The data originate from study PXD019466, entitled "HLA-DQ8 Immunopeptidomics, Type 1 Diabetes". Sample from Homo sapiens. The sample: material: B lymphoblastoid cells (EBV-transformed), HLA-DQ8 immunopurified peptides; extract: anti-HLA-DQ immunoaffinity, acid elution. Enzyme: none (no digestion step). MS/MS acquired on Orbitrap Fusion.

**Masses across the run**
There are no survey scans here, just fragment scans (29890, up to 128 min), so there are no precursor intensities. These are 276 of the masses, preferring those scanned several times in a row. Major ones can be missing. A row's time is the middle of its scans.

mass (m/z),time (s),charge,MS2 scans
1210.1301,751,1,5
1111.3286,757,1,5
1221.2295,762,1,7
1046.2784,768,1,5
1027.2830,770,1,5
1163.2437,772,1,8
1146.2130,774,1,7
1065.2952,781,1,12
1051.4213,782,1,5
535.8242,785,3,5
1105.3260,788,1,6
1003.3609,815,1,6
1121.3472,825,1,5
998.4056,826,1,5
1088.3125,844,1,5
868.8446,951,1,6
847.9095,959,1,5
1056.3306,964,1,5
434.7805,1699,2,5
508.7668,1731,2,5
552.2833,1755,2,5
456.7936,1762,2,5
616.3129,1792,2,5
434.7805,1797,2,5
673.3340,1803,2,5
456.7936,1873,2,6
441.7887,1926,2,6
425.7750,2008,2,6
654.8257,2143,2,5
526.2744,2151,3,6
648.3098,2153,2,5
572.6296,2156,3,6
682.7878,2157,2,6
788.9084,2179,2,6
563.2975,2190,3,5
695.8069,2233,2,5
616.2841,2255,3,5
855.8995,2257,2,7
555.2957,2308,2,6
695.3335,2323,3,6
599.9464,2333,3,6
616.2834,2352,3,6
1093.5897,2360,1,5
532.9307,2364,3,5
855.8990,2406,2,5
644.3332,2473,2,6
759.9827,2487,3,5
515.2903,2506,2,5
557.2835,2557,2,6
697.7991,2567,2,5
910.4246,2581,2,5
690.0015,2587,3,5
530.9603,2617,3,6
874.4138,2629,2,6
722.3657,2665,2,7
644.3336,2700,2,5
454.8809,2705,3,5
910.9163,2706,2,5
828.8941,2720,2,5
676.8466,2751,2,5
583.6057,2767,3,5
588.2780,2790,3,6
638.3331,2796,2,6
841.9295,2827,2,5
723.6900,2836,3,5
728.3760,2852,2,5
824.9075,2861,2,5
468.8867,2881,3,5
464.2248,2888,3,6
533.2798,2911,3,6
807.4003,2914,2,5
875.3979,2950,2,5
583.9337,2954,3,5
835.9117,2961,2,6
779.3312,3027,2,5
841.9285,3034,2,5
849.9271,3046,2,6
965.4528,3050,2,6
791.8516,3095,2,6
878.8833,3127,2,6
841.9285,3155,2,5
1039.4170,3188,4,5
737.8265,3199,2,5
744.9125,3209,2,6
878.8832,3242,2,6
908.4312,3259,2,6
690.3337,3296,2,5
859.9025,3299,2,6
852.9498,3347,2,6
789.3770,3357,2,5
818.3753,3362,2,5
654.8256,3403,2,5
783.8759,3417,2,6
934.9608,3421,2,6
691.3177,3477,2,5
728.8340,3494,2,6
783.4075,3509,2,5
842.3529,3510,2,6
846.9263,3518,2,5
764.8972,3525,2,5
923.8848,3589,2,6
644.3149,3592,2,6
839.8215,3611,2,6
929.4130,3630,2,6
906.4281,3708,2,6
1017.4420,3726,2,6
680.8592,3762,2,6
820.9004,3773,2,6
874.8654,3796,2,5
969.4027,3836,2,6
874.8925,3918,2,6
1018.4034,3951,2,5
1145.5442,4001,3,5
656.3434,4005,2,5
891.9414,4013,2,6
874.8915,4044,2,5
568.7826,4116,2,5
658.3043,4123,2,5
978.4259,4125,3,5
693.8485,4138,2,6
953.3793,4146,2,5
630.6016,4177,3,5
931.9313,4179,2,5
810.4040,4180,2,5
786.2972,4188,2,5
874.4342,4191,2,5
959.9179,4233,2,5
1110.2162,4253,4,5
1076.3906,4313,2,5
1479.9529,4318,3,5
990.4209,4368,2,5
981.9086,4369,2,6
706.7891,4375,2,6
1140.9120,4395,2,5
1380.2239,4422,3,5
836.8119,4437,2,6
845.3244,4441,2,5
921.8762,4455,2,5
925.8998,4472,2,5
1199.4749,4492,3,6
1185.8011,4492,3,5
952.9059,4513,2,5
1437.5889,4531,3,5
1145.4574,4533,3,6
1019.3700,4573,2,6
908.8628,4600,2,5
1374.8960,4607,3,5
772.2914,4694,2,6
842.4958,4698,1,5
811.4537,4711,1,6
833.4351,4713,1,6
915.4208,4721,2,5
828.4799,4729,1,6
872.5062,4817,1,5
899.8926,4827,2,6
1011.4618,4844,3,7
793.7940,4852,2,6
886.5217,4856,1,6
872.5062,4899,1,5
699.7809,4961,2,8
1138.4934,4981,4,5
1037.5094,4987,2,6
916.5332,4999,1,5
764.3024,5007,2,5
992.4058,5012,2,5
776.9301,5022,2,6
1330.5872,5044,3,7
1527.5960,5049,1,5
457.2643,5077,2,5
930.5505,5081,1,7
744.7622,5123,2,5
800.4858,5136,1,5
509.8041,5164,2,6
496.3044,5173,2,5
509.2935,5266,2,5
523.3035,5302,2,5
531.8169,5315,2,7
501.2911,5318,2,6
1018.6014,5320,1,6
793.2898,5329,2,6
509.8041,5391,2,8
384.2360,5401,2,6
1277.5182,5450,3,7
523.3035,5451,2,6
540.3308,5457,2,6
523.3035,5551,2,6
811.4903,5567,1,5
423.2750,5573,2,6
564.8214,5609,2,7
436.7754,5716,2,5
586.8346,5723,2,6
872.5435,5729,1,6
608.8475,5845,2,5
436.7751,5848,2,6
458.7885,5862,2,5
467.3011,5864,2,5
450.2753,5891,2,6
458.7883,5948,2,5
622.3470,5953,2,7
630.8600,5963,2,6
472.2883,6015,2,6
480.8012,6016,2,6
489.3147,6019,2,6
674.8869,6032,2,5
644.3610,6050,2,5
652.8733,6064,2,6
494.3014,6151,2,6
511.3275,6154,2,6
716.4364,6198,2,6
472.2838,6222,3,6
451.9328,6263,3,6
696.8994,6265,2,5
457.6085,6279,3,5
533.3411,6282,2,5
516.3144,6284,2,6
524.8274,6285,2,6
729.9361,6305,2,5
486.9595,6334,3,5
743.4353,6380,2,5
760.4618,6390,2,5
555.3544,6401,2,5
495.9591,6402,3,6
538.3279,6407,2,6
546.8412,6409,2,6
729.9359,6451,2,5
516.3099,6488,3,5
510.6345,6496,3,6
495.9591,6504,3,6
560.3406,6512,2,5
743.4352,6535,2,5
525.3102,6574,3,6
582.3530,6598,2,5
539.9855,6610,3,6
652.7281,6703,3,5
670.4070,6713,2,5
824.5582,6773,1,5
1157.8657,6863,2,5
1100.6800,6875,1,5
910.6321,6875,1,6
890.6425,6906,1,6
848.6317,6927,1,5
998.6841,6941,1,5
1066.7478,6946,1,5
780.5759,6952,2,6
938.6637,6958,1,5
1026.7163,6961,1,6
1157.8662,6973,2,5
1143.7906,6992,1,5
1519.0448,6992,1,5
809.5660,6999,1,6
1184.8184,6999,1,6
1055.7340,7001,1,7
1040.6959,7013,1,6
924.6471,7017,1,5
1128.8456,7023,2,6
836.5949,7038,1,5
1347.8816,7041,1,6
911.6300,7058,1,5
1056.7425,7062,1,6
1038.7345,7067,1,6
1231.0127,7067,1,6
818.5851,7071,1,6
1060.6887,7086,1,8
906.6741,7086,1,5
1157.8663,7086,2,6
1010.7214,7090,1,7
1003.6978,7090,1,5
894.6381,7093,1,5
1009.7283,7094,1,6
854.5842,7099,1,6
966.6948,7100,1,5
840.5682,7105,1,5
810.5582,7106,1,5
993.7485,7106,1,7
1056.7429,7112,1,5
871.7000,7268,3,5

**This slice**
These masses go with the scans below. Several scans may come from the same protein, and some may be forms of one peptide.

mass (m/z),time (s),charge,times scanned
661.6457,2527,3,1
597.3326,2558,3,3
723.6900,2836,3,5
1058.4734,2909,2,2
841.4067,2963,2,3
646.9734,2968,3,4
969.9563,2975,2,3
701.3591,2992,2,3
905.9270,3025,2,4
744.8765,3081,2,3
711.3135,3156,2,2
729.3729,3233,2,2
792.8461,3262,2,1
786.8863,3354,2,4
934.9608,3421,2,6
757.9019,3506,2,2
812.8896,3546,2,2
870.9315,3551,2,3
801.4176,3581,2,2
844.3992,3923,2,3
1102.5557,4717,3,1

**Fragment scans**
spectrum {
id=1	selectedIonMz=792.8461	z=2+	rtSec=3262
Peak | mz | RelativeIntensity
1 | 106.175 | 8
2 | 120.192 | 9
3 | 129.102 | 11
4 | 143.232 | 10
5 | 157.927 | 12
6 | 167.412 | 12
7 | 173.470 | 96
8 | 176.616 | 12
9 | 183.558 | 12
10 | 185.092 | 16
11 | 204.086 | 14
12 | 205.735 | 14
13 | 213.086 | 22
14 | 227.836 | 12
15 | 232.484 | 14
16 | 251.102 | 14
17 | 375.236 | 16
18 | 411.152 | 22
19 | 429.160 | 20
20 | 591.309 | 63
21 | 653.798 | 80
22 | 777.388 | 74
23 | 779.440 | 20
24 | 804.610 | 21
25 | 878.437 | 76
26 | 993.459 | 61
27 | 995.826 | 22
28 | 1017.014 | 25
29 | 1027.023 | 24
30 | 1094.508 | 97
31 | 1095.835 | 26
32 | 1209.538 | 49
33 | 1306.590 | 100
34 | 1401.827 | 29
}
Top candidate: YDPDTDTWSEVTR
Reliability: 0.99
Labelled peaks: internal-DP-CO (185.09) | internal-DP (213.09) | a2 (251.10) | y3 (375.24) | internal-DPDT (429.16) | y5 (591.31) | y11++ (653.80) | y6 (777.39) | y7 (878.44) | y8 (993.46) | y9 (1094.51) | y10 (1209.54) | y11 (1306.59)

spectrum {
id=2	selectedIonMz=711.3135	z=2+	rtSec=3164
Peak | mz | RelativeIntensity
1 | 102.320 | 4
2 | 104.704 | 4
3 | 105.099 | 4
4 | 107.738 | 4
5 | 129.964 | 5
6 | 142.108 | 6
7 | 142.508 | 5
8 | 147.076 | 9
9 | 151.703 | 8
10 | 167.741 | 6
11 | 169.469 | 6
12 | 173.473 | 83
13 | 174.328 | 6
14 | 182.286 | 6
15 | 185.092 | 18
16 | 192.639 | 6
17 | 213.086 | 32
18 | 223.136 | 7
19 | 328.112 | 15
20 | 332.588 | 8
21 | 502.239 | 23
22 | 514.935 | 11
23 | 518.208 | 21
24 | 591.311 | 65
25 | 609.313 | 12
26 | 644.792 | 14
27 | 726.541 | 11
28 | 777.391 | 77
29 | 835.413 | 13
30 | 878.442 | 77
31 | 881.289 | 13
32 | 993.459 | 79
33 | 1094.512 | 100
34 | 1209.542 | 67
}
Compared with scan 1, this peptide measures about 163.07 Da lighter. Recurring here: that scan's y5, y6, y7, y8, y9 and y10.
Top candidate: DPDTDTWSEVTR
Reliability: 0.99
Labelled peaks: a2 (185.09) | b2 (213.09) | b3 (328.11) | y5 (591.31) | y11-H2O++ (644.79) | y6 (777.39) | y7 (878.44) | y8 (993.46) | y9 (1094.51) | y10 (1209.54)

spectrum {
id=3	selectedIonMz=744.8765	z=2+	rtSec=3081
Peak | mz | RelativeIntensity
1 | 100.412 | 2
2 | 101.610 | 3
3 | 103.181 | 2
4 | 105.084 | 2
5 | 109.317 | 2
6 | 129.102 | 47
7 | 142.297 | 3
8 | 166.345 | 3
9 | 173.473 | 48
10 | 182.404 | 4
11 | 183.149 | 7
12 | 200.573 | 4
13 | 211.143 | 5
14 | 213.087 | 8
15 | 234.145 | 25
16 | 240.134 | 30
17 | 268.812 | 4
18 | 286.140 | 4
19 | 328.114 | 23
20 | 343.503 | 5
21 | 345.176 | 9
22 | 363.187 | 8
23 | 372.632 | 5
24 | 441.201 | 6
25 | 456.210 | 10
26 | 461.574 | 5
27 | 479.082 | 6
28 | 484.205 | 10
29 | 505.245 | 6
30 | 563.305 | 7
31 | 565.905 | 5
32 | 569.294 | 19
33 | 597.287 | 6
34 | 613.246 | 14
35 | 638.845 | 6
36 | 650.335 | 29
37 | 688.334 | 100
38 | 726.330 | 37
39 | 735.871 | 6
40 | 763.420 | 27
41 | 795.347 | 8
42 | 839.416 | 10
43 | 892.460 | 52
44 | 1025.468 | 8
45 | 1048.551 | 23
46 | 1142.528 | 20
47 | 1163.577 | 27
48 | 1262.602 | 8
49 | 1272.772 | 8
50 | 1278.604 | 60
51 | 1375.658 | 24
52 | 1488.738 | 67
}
Top candidate: LPDDGVELSTVEKS
Reliability: 0.99
Labelled peaks: a2 (183.15) | b2 (211.14) | internal-PD (213.09) | y2 (234.15) | internal-GVE (286.14) | internal-PDD (328.11) | y3-H2O (345.18) | y3 (363.19) | b4 (441.20) | internal-PDDGV (484.21) | y5 (563.31) | a6 (569.29) | b6 (597.29) | internal-PDDGVE (613.25) | y6 (650.34) | y13++ (688.33) | b7 (726.33) | p-H2O++ (735.87) | y7 (763.42) | b8 (839.42) | y8 (892.46) | y10 (1048.55) | y11 (1163.58) | y12 (1278.60) | y13 (1375.66) | p (1488.74)

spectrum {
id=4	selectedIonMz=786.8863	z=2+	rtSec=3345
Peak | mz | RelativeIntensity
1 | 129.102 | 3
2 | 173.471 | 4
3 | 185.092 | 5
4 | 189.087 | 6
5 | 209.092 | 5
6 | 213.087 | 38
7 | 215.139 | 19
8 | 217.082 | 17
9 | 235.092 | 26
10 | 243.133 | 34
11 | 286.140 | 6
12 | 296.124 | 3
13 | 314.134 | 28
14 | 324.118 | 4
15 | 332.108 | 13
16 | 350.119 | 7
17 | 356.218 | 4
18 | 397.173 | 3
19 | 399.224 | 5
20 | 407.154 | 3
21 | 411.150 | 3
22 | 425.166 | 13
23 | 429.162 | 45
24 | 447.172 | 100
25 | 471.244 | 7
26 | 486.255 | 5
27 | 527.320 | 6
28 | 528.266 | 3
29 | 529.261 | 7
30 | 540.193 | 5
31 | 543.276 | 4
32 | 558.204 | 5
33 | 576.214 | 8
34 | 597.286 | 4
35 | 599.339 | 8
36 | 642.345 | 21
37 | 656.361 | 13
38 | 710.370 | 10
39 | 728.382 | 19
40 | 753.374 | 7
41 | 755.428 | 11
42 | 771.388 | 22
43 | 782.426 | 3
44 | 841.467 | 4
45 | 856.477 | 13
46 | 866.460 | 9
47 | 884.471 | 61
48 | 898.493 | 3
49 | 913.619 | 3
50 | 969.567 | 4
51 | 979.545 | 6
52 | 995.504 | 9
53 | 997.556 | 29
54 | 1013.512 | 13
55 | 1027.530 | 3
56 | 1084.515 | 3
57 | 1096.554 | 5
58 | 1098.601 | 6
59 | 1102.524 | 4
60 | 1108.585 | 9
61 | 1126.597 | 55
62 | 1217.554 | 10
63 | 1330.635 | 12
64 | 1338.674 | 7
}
Top candidate: LEIDKEGVIEPDTD
Reliability: 0.99
Labelled peaks: internal-PD-CO (185.09) | internal-PD (213.09) | a2 (215.14) | y2-H2O (217.08) | y2 (235.09) | b2 (243.13) | internal-EGV (286.14) | internal-PDT-H2O (296.12) | internal-PDT (314.13) | y3-H2O (332.11) | y3 (350.12) | b3 (356.22) | internal-EGVI (399.22) | y4-H2O (429.16) | y4 (447.17) | b4 (471.24) | internal-EIDK (486.26) | y5-H2O (558.20) | y5 (576.21) | b5 (599.34) | b6-H2O (710.37) | b6 (728.38) | a8 (856.48) | b8-H2O (866.46) | b8 (884.47) | a9 (969.57) | b9-H2O (979.55) | b9 (997.56) | y10-H2O (1084.52) | a10 (1098.60) | y10 (1102.52) | b10-H2O (1108.59) | b10 (1126.60) | y11 (1217.55) | y12 (1330.64) | b12 (1338.67)

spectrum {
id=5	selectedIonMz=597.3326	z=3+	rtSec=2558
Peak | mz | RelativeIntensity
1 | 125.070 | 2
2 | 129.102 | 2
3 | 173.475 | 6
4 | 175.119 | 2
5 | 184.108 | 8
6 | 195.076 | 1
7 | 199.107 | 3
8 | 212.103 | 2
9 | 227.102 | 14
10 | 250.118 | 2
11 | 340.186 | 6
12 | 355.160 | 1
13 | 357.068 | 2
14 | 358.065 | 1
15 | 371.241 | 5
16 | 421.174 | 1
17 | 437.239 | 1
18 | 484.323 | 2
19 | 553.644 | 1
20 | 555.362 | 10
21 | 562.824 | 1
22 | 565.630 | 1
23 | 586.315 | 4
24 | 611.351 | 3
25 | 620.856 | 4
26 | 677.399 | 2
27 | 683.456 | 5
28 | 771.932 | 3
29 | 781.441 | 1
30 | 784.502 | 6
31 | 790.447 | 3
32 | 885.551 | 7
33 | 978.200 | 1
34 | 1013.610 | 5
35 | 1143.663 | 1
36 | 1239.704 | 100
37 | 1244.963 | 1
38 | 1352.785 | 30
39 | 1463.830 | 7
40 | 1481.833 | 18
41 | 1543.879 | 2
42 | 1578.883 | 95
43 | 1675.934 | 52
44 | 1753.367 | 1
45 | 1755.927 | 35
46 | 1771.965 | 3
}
Top candidate: NPPELPEQTTKALPVR
Reliability: 0.99
Labelled peaks: y1 (175.12) | a2 (184.11) | b2-NH3 (195.08) | internal-PE-CO (199.11) | b2 (212.10) | internal-PE (227.10) | internal-PEL (340.19) | internal-PEQ (355.16) | y3 (371.24) | b4-NH3 (421.17) | internal-PPEL (437.24) | y4 (484.32) | y5 (555.36) | y10-H2O++ (562.82) | y11-H2O++ (611.35) | y6 (683.46) | y7 (784.50) | y8 (885.55) | y9 (1013.61) | y11 (1239.70) | y12 (1352.79) | y13-H2O (1463.83) | y13 (1481.83) | y14 (1578.88) | y15 (1675.93)

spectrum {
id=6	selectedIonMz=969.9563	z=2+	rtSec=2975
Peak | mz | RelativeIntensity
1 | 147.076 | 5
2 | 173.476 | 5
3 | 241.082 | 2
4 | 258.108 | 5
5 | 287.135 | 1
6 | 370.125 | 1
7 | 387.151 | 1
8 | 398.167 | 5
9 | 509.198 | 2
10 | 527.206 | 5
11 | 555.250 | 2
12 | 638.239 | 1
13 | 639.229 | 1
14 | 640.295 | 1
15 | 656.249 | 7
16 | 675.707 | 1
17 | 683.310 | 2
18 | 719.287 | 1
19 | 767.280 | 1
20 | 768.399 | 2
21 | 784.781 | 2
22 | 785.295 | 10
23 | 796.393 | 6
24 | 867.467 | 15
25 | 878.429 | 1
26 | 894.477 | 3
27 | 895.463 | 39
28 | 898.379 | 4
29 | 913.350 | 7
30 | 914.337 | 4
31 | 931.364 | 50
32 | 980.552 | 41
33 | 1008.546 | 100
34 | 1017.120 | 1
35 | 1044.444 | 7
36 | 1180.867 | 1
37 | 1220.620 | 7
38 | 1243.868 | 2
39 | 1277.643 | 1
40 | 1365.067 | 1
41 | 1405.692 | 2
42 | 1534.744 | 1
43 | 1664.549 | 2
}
Top candidate: GPERDQLVIPDGQEEEQ
Reliability: 0.99
Labelled peaks: y1 (147.08) | y2-H2O (258.11) | y3-H2O (387.15) | internal-PDGQ (398.17) | internal-PDGQE (527.21) | b5 (555.25) | internal-PDGQEE (656.25) | b6 (683.31) | y6 (719.29) | a7 (768.40) | b7 (796.39) | a8 (867.47) | b8-NH3 (878.43) | b8 (895.46) | y8-H2O (913.35) | y8-NH3 (914.34) | y8 (931.36) | a9 (980.55) | b9 (1008.55) | y9 (1044.44) | b11 (1220.62) | b12 (1277.64) | b13 (1405.69) | b14 (1534.74)

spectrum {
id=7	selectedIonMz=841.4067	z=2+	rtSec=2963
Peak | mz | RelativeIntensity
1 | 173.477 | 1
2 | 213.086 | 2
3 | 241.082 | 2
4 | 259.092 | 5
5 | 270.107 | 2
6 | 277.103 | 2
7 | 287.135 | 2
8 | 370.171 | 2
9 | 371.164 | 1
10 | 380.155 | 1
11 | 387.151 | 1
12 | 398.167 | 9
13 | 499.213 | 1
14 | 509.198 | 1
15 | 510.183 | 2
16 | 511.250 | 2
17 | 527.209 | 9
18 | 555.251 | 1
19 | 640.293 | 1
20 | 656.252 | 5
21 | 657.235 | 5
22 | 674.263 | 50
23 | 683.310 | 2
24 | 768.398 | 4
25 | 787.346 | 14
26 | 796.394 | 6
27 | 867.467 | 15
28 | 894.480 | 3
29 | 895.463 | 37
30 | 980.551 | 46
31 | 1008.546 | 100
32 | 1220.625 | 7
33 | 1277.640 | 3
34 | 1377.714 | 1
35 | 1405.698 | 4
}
Compared with scan 6, this peptide measures about 257.10 Da lighter. The peaks in common include that scan's b5, b6, b7, b8, b9, b11, b12 and b13. Shifted by that mass: scan 6's y8 to 674.26 (y6 here), y9 to 787.35 (y7 here).
Top candidate: GPERDQLVIPDGQEE
Reliability: 0.99
Labelled peaks: internal-PD (213.09) | y2-H2O (259.09) | internal-PDG (270.11) | y2 (277.10) | y3-H2O (387.15) | internal-PDGQ (398.17) | internal-PDGQE (527.21) | b5 (555.25) | y6-H2O (656.25) | y6-NH3 (657.24) | y6 (674.26) | b6 (683.31) | a7 (768.40) | y7 (787.35) | b7 (796.39) | a8 (867.47) | b8 (895.46) | a9 (980.55) | b9 (1008.55) | b11 (1220.63) | b12 (1277.64) | a13 (1377.71) | b13 (1405.70)

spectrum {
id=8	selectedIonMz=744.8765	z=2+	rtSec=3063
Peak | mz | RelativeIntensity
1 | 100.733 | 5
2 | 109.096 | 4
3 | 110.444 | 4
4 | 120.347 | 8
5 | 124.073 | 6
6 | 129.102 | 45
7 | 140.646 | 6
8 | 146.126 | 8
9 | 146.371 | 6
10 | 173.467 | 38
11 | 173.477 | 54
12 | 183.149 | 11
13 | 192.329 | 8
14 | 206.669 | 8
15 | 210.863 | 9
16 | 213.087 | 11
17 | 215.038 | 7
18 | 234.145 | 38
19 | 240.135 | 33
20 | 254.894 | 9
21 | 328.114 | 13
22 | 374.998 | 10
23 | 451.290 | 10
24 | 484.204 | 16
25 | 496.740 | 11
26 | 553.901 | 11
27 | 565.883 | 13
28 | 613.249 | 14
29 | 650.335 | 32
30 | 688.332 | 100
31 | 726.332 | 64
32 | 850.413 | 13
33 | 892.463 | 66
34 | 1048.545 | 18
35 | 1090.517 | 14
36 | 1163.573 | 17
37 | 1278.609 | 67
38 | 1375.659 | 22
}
The same precursor as scan 3 and at about the same time. Shared peaks include that scan's y2, y6, y8, y10, y11, y12, y13 and y13++.
Top candidate: LPDDGVELSTVEKS
Reliability: 0.99
Labelled peaks: a2 (183.15) | internal-PD (213.09) | y2 (234.15) | internal-PDD (328.11) | internal-PDDGV (484.20) | internal-PDDGVE (613.25) | y6 (650.34) | y13++ (688.33) | b7 (726.33) | y8 (892.46) | y10 (1048.55) | y11 (1163.57) | y12 (1278.61) | y13 (1375.66)

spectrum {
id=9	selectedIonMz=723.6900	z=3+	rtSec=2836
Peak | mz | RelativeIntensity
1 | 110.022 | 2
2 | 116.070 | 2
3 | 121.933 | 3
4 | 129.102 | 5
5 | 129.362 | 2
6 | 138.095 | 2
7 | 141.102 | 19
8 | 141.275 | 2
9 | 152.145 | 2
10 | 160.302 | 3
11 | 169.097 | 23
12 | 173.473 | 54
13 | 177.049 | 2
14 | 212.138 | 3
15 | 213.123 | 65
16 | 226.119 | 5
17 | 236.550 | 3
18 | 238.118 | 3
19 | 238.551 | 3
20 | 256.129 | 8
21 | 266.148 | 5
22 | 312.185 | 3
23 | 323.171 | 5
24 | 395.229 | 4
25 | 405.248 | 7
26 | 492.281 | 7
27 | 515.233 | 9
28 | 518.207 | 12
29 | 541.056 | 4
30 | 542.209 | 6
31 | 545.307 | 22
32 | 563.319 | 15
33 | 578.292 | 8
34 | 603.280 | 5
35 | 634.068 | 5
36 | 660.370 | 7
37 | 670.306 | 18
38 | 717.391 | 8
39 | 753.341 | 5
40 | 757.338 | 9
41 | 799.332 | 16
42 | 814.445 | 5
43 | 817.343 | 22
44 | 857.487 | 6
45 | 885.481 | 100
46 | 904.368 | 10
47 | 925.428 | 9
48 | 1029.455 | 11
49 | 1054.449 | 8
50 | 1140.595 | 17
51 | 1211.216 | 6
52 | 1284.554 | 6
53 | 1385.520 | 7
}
Top candidate: APPPLSPPQPASPAEEDKM(ox)PP
Reliability: 0.90
Labelled peaks: y1 (116.07) | a2 (141.10) | b2 (169.10) | y2 (213.12) | internal-PQ (226.12) | internal-PAS-H2O (238.12) | internal-PAS (256.13) | b3 (266.15) | internal-PPQ (323.17) | internal-PPLS (395.23) | internal-PPPL (405.25) | internal-PPPLS (492.28) | y9++ (515.23) | internal-PAEED (542.21) | b6-H2O (545.31) | b6 (563.32) | internal-PPQPAS (578.29) | y5 (603.28) | b7 (660.37) | internal-PAEEDK (670.31) | a9 (857.49) | b9 (885.48) | y9 (1029.46) | b12 (1140.60) | y12 (1284.55)

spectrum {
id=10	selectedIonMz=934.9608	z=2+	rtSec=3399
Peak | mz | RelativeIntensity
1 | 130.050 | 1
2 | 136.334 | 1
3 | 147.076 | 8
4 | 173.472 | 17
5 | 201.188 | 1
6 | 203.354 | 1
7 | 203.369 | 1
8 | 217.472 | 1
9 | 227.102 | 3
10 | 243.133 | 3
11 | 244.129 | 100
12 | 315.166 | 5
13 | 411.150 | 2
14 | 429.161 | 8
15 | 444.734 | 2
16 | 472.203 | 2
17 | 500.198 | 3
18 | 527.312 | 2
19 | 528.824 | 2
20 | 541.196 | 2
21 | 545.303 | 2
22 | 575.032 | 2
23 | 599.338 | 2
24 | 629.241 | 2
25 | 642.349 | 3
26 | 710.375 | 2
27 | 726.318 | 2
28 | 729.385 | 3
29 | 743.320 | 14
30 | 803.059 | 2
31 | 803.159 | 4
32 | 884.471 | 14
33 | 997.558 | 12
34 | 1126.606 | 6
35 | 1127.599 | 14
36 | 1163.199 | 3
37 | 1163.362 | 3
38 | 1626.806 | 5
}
Against scan 4, this peptide measures about 296.15 Da heavier. Recurring here: that scan's b2, b5, b8, b9 and b10. Moved by the same mass: that scan's y4 to 743.32 (y7 here).
Top candidate: LEIDKEGVIEPDTDAPQ
Reliability: 0.99
Labelled peaks: y1-NH3 (130.05) | y1 (147.08) | y2-NH3 (227.10) | b2 (243.13) | y2 (244.13) | y3 (315.17) | internal-PDTD (429.16) | internal-PDTDA (500.20) | b5 (599.34) | y6-NH3 (629.24) | b6-H2O (710.38) | y7 (743.32) | b8 (884.47) | b9 (997.56) | b10 (1126.61)

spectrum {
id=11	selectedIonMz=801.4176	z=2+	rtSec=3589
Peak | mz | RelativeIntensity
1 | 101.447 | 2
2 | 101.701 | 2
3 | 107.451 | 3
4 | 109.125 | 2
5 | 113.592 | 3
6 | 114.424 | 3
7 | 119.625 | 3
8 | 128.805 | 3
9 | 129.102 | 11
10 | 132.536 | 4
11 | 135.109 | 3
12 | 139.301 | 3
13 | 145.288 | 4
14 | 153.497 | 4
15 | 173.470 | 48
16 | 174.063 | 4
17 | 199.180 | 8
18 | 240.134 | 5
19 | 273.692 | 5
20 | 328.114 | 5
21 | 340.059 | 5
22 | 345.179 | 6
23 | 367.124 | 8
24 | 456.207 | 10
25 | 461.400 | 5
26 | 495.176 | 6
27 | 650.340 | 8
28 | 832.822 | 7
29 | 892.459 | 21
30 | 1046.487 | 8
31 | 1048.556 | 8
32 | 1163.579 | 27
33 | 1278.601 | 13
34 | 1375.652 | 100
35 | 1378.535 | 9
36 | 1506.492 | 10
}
Compared with scan 3, the neutral mass is about 113.08 Da heavier. Shared peaks include that scan's y6, y8, y10, y11, y12 and y13.
Top candidate: LLPDDGVELSTVEKS
Reliability: 0.90
Labelled peaks: a2 (199.18) | internal-PDD (328.11) | y3-H2O (345.18) | y6 (650.34) | y8 (892.46) | y10 (1048.56) | y11 (1163.58) | y12 (1278.60) | y13 (1375.65)

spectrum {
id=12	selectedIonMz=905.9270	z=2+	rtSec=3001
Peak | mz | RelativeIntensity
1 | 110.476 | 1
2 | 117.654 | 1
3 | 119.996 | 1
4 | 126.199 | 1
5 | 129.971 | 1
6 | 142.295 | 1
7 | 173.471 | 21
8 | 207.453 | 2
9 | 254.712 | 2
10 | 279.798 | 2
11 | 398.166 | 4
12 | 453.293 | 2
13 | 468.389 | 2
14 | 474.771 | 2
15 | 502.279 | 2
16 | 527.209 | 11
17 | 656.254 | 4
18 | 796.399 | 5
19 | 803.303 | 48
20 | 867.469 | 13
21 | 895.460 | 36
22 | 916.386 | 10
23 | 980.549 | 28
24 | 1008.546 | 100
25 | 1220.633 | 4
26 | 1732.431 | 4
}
Against scan 6, this peptide measures about 128.06 Da lighter. The peaks in common include that scan's b7, b8, b9 and b11. Moved by the same mass: scan 6's y8 to 803.30 (y7 here), y9 to 916.39 (y8 here).
Top candidate: GPERDQLVIPDGQEEE
Reliability: 0.90
Labelled peaks: internal-PDGQ (398.17) | internal-PDGQE (527.21) | internal-PDGQEE (656.25) | b7 (796.40) | y7 (803.30) | a8 (867.47) | b8 (895.46) | y8 (916.39) | a9 (980.55) | b9 (1008.55) | b11 (1220.63)

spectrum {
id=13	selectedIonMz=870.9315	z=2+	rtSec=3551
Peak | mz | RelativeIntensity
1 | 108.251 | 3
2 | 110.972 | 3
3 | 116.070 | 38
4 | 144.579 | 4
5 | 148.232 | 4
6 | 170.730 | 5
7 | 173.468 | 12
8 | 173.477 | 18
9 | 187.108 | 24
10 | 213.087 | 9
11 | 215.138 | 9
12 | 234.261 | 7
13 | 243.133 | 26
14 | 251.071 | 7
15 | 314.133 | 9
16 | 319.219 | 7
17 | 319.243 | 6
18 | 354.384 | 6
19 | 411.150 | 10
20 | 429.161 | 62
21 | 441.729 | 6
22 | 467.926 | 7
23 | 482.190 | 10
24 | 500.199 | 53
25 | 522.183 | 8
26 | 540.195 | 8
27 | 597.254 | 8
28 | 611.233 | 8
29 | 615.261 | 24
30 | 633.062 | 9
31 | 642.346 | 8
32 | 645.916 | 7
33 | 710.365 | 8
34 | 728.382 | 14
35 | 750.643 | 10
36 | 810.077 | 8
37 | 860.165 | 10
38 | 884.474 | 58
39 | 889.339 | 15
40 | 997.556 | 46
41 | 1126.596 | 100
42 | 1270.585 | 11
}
Relative to scan 10, this peptide measures about 128.06 Da lighter. Shared peaks include that scan's b2, b8, b9 and b10. Shifted by that mass: that scan's y2 to 116.07 (y1 here), y3 to 187.11 (y2 here), y7 to 615.26 (y6 here).
Top candidate: LEIDKEGVIEPDTDAP
Reliability: 0.90
Labelled peaks: y1 (116.07) | y2 (187.11) | internal-PD (213.09) | a2 (215.14) | b2 (243.13) | internal-PDT (314.13) | internal-PDTD (429.16) | y5-H2O (500.20) | y6-H2O (597.25) | y6 (615.26) | b6-H2O (710.37) | b6 (728.38) | b8 (884.47) | b9 (997.56) | b10 (1126.60)

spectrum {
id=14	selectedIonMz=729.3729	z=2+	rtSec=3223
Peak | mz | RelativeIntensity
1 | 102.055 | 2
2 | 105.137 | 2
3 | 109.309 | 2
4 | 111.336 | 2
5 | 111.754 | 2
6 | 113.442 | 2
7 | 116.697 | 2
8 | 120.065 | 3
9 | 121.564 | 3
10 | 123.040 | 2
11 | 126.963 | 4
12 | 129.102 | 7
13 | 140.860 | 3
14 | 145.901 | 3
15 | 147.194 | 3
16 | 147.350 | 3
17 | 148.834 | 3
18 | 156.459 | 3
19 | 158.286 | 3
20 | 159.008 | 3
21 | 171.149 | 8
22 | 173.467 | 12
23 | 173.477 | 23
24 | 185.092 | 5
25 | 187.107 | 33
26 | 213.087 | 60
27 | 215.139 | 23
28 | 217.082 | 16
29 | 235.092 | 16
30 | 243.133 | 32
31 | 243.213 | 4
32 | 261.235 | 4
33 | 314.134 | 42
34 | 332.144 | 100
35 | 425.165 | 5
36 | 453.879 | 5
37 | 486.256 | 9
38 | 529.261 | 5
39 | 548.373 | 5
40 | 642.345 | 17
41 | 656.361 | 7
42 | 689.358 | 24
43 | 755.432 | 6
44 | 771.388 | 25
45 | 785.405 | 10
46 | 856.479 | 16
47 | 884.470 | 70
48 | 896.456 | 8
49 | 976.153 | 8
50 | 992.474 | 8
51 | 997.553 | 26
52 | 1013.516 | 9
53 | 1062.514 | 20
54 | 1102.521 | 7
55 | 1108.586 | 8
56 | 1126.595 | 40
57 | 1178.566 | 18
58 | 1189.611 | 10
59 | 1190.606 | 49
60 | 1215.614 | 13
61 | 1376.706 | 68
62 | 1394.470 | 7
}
Compared with scan 4, this peptide measures about 115.03 Da lighter. Recurring here: that scan's b2, b8, b9 and b10. Shifted by that mass: that scan's y2 to 120.07 (y1 here), y3 to 235.09 (y2 here), y4 to 332.14 (y3 here), y11 to 1102.52 (y10 here), y12 to 1215.61 (y11 here).
Top candidate: LEIDKEGVIEPDT
Reliability: 0.99
Labelled peaks: y1-H2O (102.06) | y1 (120.07) | internal-PD-CO (185.09) | internal-PD (213.09) | a2 (215.14) | y2-H2O (217.08) | y2 (235.09) | b2 (243.13) | y3-H2O (314.13) | y3 (332.14) | internal-EIDK (486.26) | b7 (785.41) | a8 (856.48) | b8 (884.47) | b9 (997.55) | y10 (1102.52) | b10-H2O (1108.59) | b10 (1126.60) | y11 (1215.61)

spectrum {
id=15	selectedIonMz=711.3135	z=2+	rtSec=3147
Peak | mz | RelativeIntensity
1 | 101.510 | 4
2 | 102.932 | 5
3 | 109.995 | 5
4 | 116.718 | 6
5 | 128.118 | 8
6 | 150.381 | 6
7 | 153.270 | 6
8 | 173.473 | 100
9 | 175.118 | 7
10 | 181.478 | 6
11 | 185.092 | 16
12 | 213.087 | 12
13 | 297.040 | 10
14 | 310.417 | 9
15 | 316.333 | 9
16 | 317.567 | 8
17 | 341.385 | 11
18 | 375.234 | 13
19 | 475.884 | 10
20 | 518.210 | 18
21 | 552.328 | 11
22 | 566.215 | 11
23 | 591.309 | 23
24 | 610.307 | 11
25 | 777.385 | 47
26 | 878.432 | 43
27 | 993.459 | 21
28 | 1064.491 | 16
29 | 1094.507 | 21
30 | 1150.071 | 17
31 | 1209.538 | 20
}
The same precursor as scan 2 and at about the same time. Shared peaks include that scan's b2, y5, y6, y7, y8, y9 and y10.
Top candidate: DPDTDTWSEVTR
Reliability: 0.99
Labelled peaks: y1 (175.12) | a2 (185.09) | b2 (213.09) | y3 (375.23) | y5 (591.31) | y6 (777.39) | y7 (878.43) | y8 (993.46) | y9 (1094.51) | y10 (1209.54)

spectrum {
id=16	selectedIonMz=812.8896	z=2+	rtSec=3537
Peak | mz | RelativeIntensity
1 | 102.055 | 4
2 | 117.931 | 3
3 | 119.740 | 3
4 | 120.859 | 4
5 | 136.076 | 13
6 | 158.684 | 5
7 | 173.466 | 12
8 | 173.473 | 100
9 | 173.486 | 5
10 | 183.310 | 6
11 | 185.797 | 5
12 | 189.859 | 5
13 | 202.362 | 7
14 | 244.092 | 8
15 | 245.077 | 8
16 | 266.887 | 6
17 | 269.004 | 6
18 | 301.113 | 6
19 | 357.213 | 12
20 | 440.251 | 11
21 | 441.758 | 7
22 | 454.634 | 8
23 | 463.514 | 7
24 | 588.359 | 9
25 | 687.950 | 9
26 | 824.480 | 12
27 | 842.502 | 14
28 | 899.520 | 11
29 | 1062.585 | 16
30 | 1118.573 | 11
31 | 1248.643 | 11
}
Top candidate: KDITLGTLGYGENED
Reliability: 0.90
Labelled peaks: imm E (102.06) | imm Y (136.08) | y2-H2O (245.08) | internal-GEN (301.11) | b3 (357.21) | b4-H2O (440.25) | b9-NH3++ (441.76) | b8-H2O (824.48) | b8 (842.50) | b9 (899.52) | b10 (1062.59) | b12 (1248.64)

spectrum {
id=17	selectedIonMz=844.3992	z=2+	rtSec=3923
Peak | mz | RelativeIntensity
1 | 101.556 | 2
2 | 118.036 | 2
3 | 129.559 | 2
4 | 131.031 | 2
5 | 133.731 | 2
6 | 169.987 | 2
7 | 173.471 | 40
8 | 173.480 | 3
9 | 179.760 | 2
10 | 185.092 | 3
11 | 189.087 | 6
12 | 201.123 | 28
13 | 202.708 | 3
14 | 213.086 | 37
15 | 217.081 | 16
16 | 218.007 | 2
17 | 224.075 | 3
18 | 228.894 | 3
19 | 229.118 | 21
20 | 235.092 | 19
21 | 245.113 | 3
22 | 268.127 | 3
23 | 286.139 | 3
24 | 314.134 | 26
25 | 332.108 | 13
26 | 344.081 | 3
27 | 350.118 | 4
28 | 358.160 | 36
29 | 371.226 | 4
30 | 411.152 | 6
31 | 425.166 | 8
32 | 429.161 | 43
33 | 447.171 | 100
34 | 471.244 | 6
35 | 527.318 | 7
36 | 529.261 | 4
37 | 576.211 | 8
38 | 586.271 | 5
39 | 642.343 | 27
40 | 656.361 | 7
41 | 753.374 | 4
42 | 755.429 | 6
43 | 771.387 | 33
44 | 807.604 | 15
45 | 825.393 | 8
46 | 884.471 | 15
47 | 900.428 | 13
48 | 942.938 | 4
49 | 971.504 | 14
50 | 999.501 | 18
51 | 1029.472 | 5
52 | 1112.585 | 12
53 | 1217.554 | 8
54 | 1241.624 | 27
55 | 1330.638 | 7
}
Relative to scan 4, the neutral mass is about 115.03 Da heavier. Recurring here: that scan's y2, y3, y4, y5, y11 and y12. Moved by the same mass: that scan's b2 to 358.16 (b3 here), b3 to 471.24 (b4 here), b4 to 586.27 (b5 here), b8 to 999.50 (b9 here), b9 to 1112.59 (b10 here).
Top candidate: DLEIDKEGVIEPDTD
Reliability: 0.99
Labelled peaks: internal-PD-CO (185.09) | a2 (201.12) | internal-PD (213.09) | y2-H2O (217.08) | b2 (229.12) | y2 (235.09) | internal-EGV-H2O (268.13) | internal-EGV (286.14) | internal-PDT (314.13) | y3-H2O (332.11) | y3 (350.12) | b3 (358.16) | y4-H2O (429.16) | y4 (447.17) | b4 (471.24) | y5 (576.21) | b5 (586.27) | b7-H2O (825.39) | b8 (900.43) | a9 (971.50) | b9 (999.50) | b10 (1112.59) | y11 (1217.55) | b11 (1241.62) | y12 (1330.64)

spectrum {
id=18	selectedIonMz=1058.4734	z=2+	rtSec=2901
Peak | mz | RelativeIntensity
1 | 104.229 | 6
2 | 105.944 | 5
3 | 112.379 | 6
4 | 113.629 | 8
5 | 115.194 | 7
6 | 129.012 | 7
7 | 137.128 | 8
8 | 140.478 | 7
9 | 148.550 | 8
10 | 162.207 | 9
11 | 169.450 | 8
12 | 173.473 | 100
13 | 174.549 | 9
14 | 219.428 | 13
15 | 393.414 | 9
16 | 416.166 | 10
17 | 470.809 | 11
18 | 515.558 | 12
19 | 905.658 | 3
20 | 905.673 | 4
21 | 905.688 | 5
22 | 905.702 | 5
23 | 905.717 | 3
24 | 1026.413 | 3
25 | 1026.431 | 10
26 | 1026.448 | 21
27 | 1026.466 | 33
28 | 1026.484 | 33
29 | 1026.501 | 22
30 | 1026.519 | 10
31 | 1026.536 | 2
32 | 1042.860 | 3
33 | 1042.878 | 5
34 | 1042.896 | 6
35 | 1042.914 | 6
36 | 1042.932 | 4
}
Top candidate: no confident match

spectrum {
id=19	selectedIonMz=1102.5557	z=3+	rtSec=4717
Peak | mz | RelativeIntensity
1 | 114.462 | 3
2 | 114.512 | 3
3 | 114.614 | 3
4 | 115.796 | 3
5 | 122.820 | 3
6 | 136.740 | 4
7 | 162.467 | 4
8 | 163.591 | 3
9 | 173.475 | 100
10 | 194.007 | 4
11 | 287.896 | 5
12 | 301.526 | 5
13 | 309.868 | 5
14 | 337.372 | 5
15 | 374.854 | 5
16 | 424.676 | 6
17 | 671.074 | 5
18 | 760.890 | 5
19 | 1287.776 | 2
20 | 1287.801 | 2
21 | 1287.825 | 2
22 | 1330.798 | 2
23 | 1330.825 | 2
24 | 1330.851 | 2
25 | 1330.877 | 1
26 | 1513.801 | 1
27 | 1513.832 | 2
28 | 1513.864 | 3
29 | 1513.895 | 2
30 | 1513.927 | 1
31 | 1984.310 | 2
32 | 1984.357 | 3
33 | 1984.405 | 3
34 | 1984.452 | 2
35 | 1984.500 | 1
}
Top candidate: none found

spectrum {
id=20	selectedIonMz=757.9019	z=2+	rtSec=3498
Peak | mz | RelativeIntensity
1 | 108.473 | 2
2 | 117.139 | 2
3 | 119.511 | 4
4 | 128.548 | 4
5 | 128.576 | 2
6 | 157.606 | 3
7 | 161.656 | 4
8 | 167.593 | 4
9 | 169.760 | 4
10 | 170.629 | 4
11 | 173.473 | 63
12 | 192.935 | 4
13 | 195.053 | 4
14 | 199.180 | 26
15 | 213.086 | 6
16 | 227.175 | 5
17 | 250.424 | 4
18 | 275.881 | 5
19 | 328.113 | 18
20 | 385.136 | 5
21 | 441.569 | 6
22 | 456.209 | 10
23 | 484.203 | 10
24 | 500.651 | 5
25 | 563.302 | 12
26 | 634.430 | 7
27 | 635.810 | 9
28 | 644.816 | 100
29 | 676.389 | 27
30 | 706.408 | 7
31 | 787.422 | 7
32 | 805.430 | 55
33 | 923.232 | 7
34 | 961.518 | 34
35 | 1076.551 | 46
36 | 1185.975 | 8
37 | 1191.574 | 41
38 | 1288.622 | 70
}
Compared with scan 11, this peptide measures about 87.03 Da lighter. Shifted by that mass: scan 11's y6 to 563.30 (y5 here), y8 to 805.43 (y7 here), y10 to 961.52 (y9 here), y11 to 1076.55 (y10 here), y12 to 1191.57 (y11 here).
Top candidate: LLPDDGVELSTVEK
Reliability: 0.99
Labelled peaks: a2 (199.18) | internal-PD (213.09) | b2 (227.18) | internal-PDD (328.11) | internal-PDDG (385.14) | internal-PDDGV (484.20) | y5 (563.30) | y12-H2O++ (635.81) | y12++ (644.82) | y6 (676.39) | y7-H2O (787.42) | y7 (805.43) | y9 (961.52) | y10 (1076.55) | y11 (1191.57) | y12 (1288.62)

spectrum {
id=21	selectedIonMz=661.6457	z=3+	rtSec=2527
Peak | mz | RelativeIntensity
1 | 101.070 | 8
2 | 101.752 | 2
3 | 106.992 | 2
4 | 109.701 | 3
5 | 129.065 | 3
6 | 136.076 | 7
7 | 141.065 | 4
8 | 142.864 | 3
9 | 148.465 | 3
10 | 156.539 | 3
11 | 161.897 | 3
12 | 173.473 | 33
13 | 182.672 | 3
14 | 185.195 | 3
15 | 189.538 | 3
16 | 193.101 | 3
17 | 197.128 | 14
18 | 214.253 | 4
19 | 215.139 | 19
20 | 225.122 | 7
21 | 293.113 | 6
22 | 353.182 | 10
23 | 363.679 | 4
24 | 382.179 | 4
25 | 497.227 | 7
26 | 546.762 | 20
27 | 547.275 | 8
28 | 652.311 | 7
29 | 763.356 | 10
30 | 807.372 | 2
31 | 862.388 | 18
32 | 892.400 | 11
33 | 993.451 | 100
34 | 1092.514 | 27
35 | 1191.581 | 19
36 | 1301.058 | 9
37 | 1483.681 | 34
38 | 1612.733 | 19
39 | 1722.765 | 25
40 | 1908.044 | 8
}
Top candidate: ELQEYEVVTESEKRDE
Reliability: 0.99
Labelled peaks: imm Q (101.07) | imm Y (136.08) | a2 (215.14) | b2-H2O (225.12) | internal-EY (293.11) | b3-H2O (353.18) | y6++ (382.18) | y8++ (497.23) | y9++ (546.76) | y4 (547.28) | y11-NH3++ (652.31) | y6 (763.36) | y14-NH3++ (862.39) | y7 (892.40) | y8 (993.45) | y9 (1092.51) | y10 (1191.58) | y12 (1483.68) | y13 (1612.73) | y14-H2O (1722.77)

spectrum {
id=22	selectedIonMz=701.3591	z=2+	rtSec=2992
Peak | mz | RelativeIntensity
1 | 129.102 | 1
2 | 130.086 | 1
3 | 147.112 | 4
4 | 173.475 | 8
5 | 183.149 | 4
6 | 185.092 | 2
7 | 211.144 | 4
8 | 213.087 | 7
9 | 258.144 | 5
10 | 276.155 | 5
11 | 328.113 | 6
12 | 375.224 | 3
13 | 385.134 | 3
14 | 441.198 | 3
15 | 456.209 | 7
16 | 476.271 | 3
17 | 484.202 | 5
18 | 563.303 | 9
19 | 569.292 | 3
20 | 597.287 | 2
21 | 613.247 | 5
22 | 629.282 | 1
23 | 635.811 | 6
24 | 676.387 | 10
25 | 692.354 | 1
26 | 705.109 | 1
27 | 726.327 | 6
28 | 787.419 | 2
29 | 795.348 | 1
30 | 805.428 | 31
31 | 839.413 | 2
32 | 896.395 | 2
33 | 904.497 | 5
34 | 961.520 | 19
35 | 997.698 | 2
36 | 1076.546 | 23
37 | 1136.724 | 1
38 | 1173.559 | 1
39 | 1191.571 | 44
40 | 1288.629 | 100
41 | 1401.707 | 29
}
Relative to scan 3, this peptide measures about 87.03 Da lighter. Recurring here: that scan's b2, b4, b6, b7 and b8. Shifted by that mass: scan 3's y2 to 147.11 (y1 here), y3 to 276.16 (y2 here), y5 to 476.27 (y4 here), y6 to 563.30 (y5 here), y7 to 676.39 (y6 here).
Top candidate: LPDDGVELSTVEK
Reliability: 0.99
Labelled peaks: y1-H2O (129.10) | y1-NH3 (130.09) | y1 (147.11) | a2 (183.15) | internal-PD-CO (185.09) | b2 (211.14) | internal-PD (213.09) | y2-H2O (258.14) | y2 (276.16) | internal-PDD (328.11) | y3 (375.22) | internal-PDDG (385.13) | b4 (441.20) | y4 (476.27) | internal-PDDGV (484.20) | y5 (563.30) | a6 (569.29) | b6 (597.29) | internal-PDDGVE (613.25) | y12-H2O++ (635.81) | y6 (676.39) | p-H2O++ (692.35) | b7 (726.33) | y7-H2O (787.42) | y7 (805.43) | b8 (839.41) | y8 (904.50) | y9 (961.52) | y10 (1076.55) | y11-H2O (1173.56) | y11 (1191.57) | y12 (1288.63) | p (1401.71)

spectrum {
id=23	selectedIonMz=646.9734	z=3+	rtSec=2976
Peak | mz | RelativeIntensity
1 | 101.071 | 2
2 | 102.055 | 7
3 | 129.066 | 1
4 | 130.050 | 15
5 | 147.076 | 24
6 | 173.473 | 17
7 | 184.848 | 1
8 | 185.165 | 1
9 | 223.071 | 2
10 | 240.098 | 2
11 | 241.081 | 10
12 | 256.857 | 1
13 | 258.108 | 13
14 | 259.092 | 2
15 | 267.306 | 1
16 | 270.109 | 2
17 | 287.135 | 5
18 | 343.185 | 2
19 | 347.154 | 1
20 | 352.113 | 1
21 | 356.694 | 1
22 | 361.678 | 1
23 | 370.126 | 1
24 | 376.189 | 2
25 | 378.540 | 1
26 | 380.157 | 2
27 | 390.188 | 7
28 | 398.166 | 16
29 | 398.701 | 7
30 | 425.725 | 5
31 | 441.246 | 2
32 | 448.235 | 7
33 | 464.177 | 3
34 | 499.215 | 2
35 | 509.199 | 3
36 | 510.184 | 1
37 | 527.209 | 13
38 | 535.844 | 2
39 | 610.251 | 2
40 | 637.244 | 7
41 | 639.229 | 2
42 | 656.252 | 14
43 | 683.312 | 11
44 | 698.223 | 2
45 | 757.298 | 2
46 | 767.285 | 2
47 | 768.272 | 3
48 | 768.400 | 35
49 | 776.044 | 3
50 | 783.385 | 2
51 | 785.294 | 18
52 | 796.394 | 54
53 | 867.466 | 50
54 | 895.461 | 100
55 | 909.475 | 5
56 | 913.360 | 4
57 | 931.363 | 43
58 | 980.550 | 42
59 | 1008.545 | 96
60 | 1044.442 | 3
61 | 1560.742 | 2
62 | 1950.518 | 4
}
Same neutral mass as scan 6, in a different charge state and at about the same time. The peaks in common include scan 6's b6, b7, b8, b9, y1, y8 and y9.
Top candidate: GPERDQLVIPDGQEEEQ
Reliability: 0.90
Labelled peaks: imm Q (101.07) | imm E (102.06) | y1-H2O (129.07) | y1-NH3 (130.05) | y1 (147.08) | y2-H2O (258.11) | y2-NH3 (259.09) | internal-PDG (270.11) | b7-NH3++ (390.19) | internal-PDGQ (398.17) | b7++ (398.70) | b8++ (448.24) | internal-PDGQE (527.21) | internal-PDGQEE (656.25) | b6 (683.31) | a7 (768.40) | b7 (796.39) | a8 (867.47) | b8 (895.46) | y8-H2O (913.36) | y8 (931.36) | a9 (980.55) | b9 (1008.55) | y9 (1044.44)

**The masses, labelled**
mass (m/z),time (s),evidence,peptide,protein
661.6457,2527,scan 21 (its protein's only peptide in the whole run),ELQEYEVVTESEKRDE,SYAP1 (rests on one peptide)
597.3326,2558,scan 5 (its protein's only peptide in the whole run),NPPELPEQTTKALPVR,KIDINS220 (rests on one peptide)
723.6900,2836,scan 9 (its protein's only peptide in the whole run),APPPLSPPQPASPAEEDKM(ox)PP,PRKCSH (rests on one peptide)
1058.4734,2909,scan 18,unlabelled,-
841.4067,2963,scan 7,GPERDQLVIPDGQEE,GOLM1
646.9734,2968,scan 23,GPERDQLVIPDGQEEEQ,GOLM1
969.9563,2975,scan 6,GPERDQLVIPDGQEEEQ,GOLM1
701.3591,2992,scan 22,LPDDGVELSTVEK,SERPINB9
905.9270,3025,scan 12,GPERDQLVIPDGQEEE,GOLM1
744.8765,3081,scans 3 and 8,LPDDGVELSTVEKS,SERPINB9
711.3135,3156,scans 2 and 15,DPDTDTWSEVTR,KEAP1
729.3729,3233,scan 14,LEIDKEGVIEPDT,ST13P4 (or a close relative)
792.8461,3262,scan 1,YDPDTDTWSEVTR,KEAP1
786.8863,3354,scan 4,LEIDKEGVIEPDTD,ST13P4 (or a close relative)
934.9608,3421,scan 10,LEIDKEGVIEPDTDAPQ,ST13P4 (or a close relative)
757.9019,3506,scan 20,LLPDDGVELSTVEK,SERPINB9
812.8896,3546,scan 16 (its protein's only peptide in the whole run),KDITLGTLGYGENED,MCOLN2 (rests on one peptide)
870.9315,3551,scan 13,LEIDKEGVIEPDTDAP,ST13P4 (or a close relative)
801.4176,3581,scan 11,LLPDDGVELSTVEKS,SERPINB9
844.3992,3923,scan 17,DLEIDKEGVIEPDTD,ST13P4 (or a close relative)
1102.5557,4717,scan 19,unlabelled,-

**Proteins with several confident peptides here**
- Scans 1, 2 and 15: 2 peptides of Kelch-like ECH-associated protein 1 (KEAP1, Q14145). These scans cover residues 584-596 of its 624 residues.
- Scans 3, 8, 11, 20 and 22: 4 peptides of Serpin B9 (SERPINB9, P50453). These scans cover residues 231-245 of its 376 residues.
- Scans 4, 10, 13, 14 and 17: 5 peptides of Putative protein FAM10A4 (ST13P4, Q8IZP2). These scans cover residues 76-93 of its 240 residues. Each could also come from a close relative.
- Scans 6, 7, 12 and 23: 3 peptides of Golgi membrane protein 1 (GOLM1, Q8NBJ4). These scans cover residues 317-333 of its 401 residues.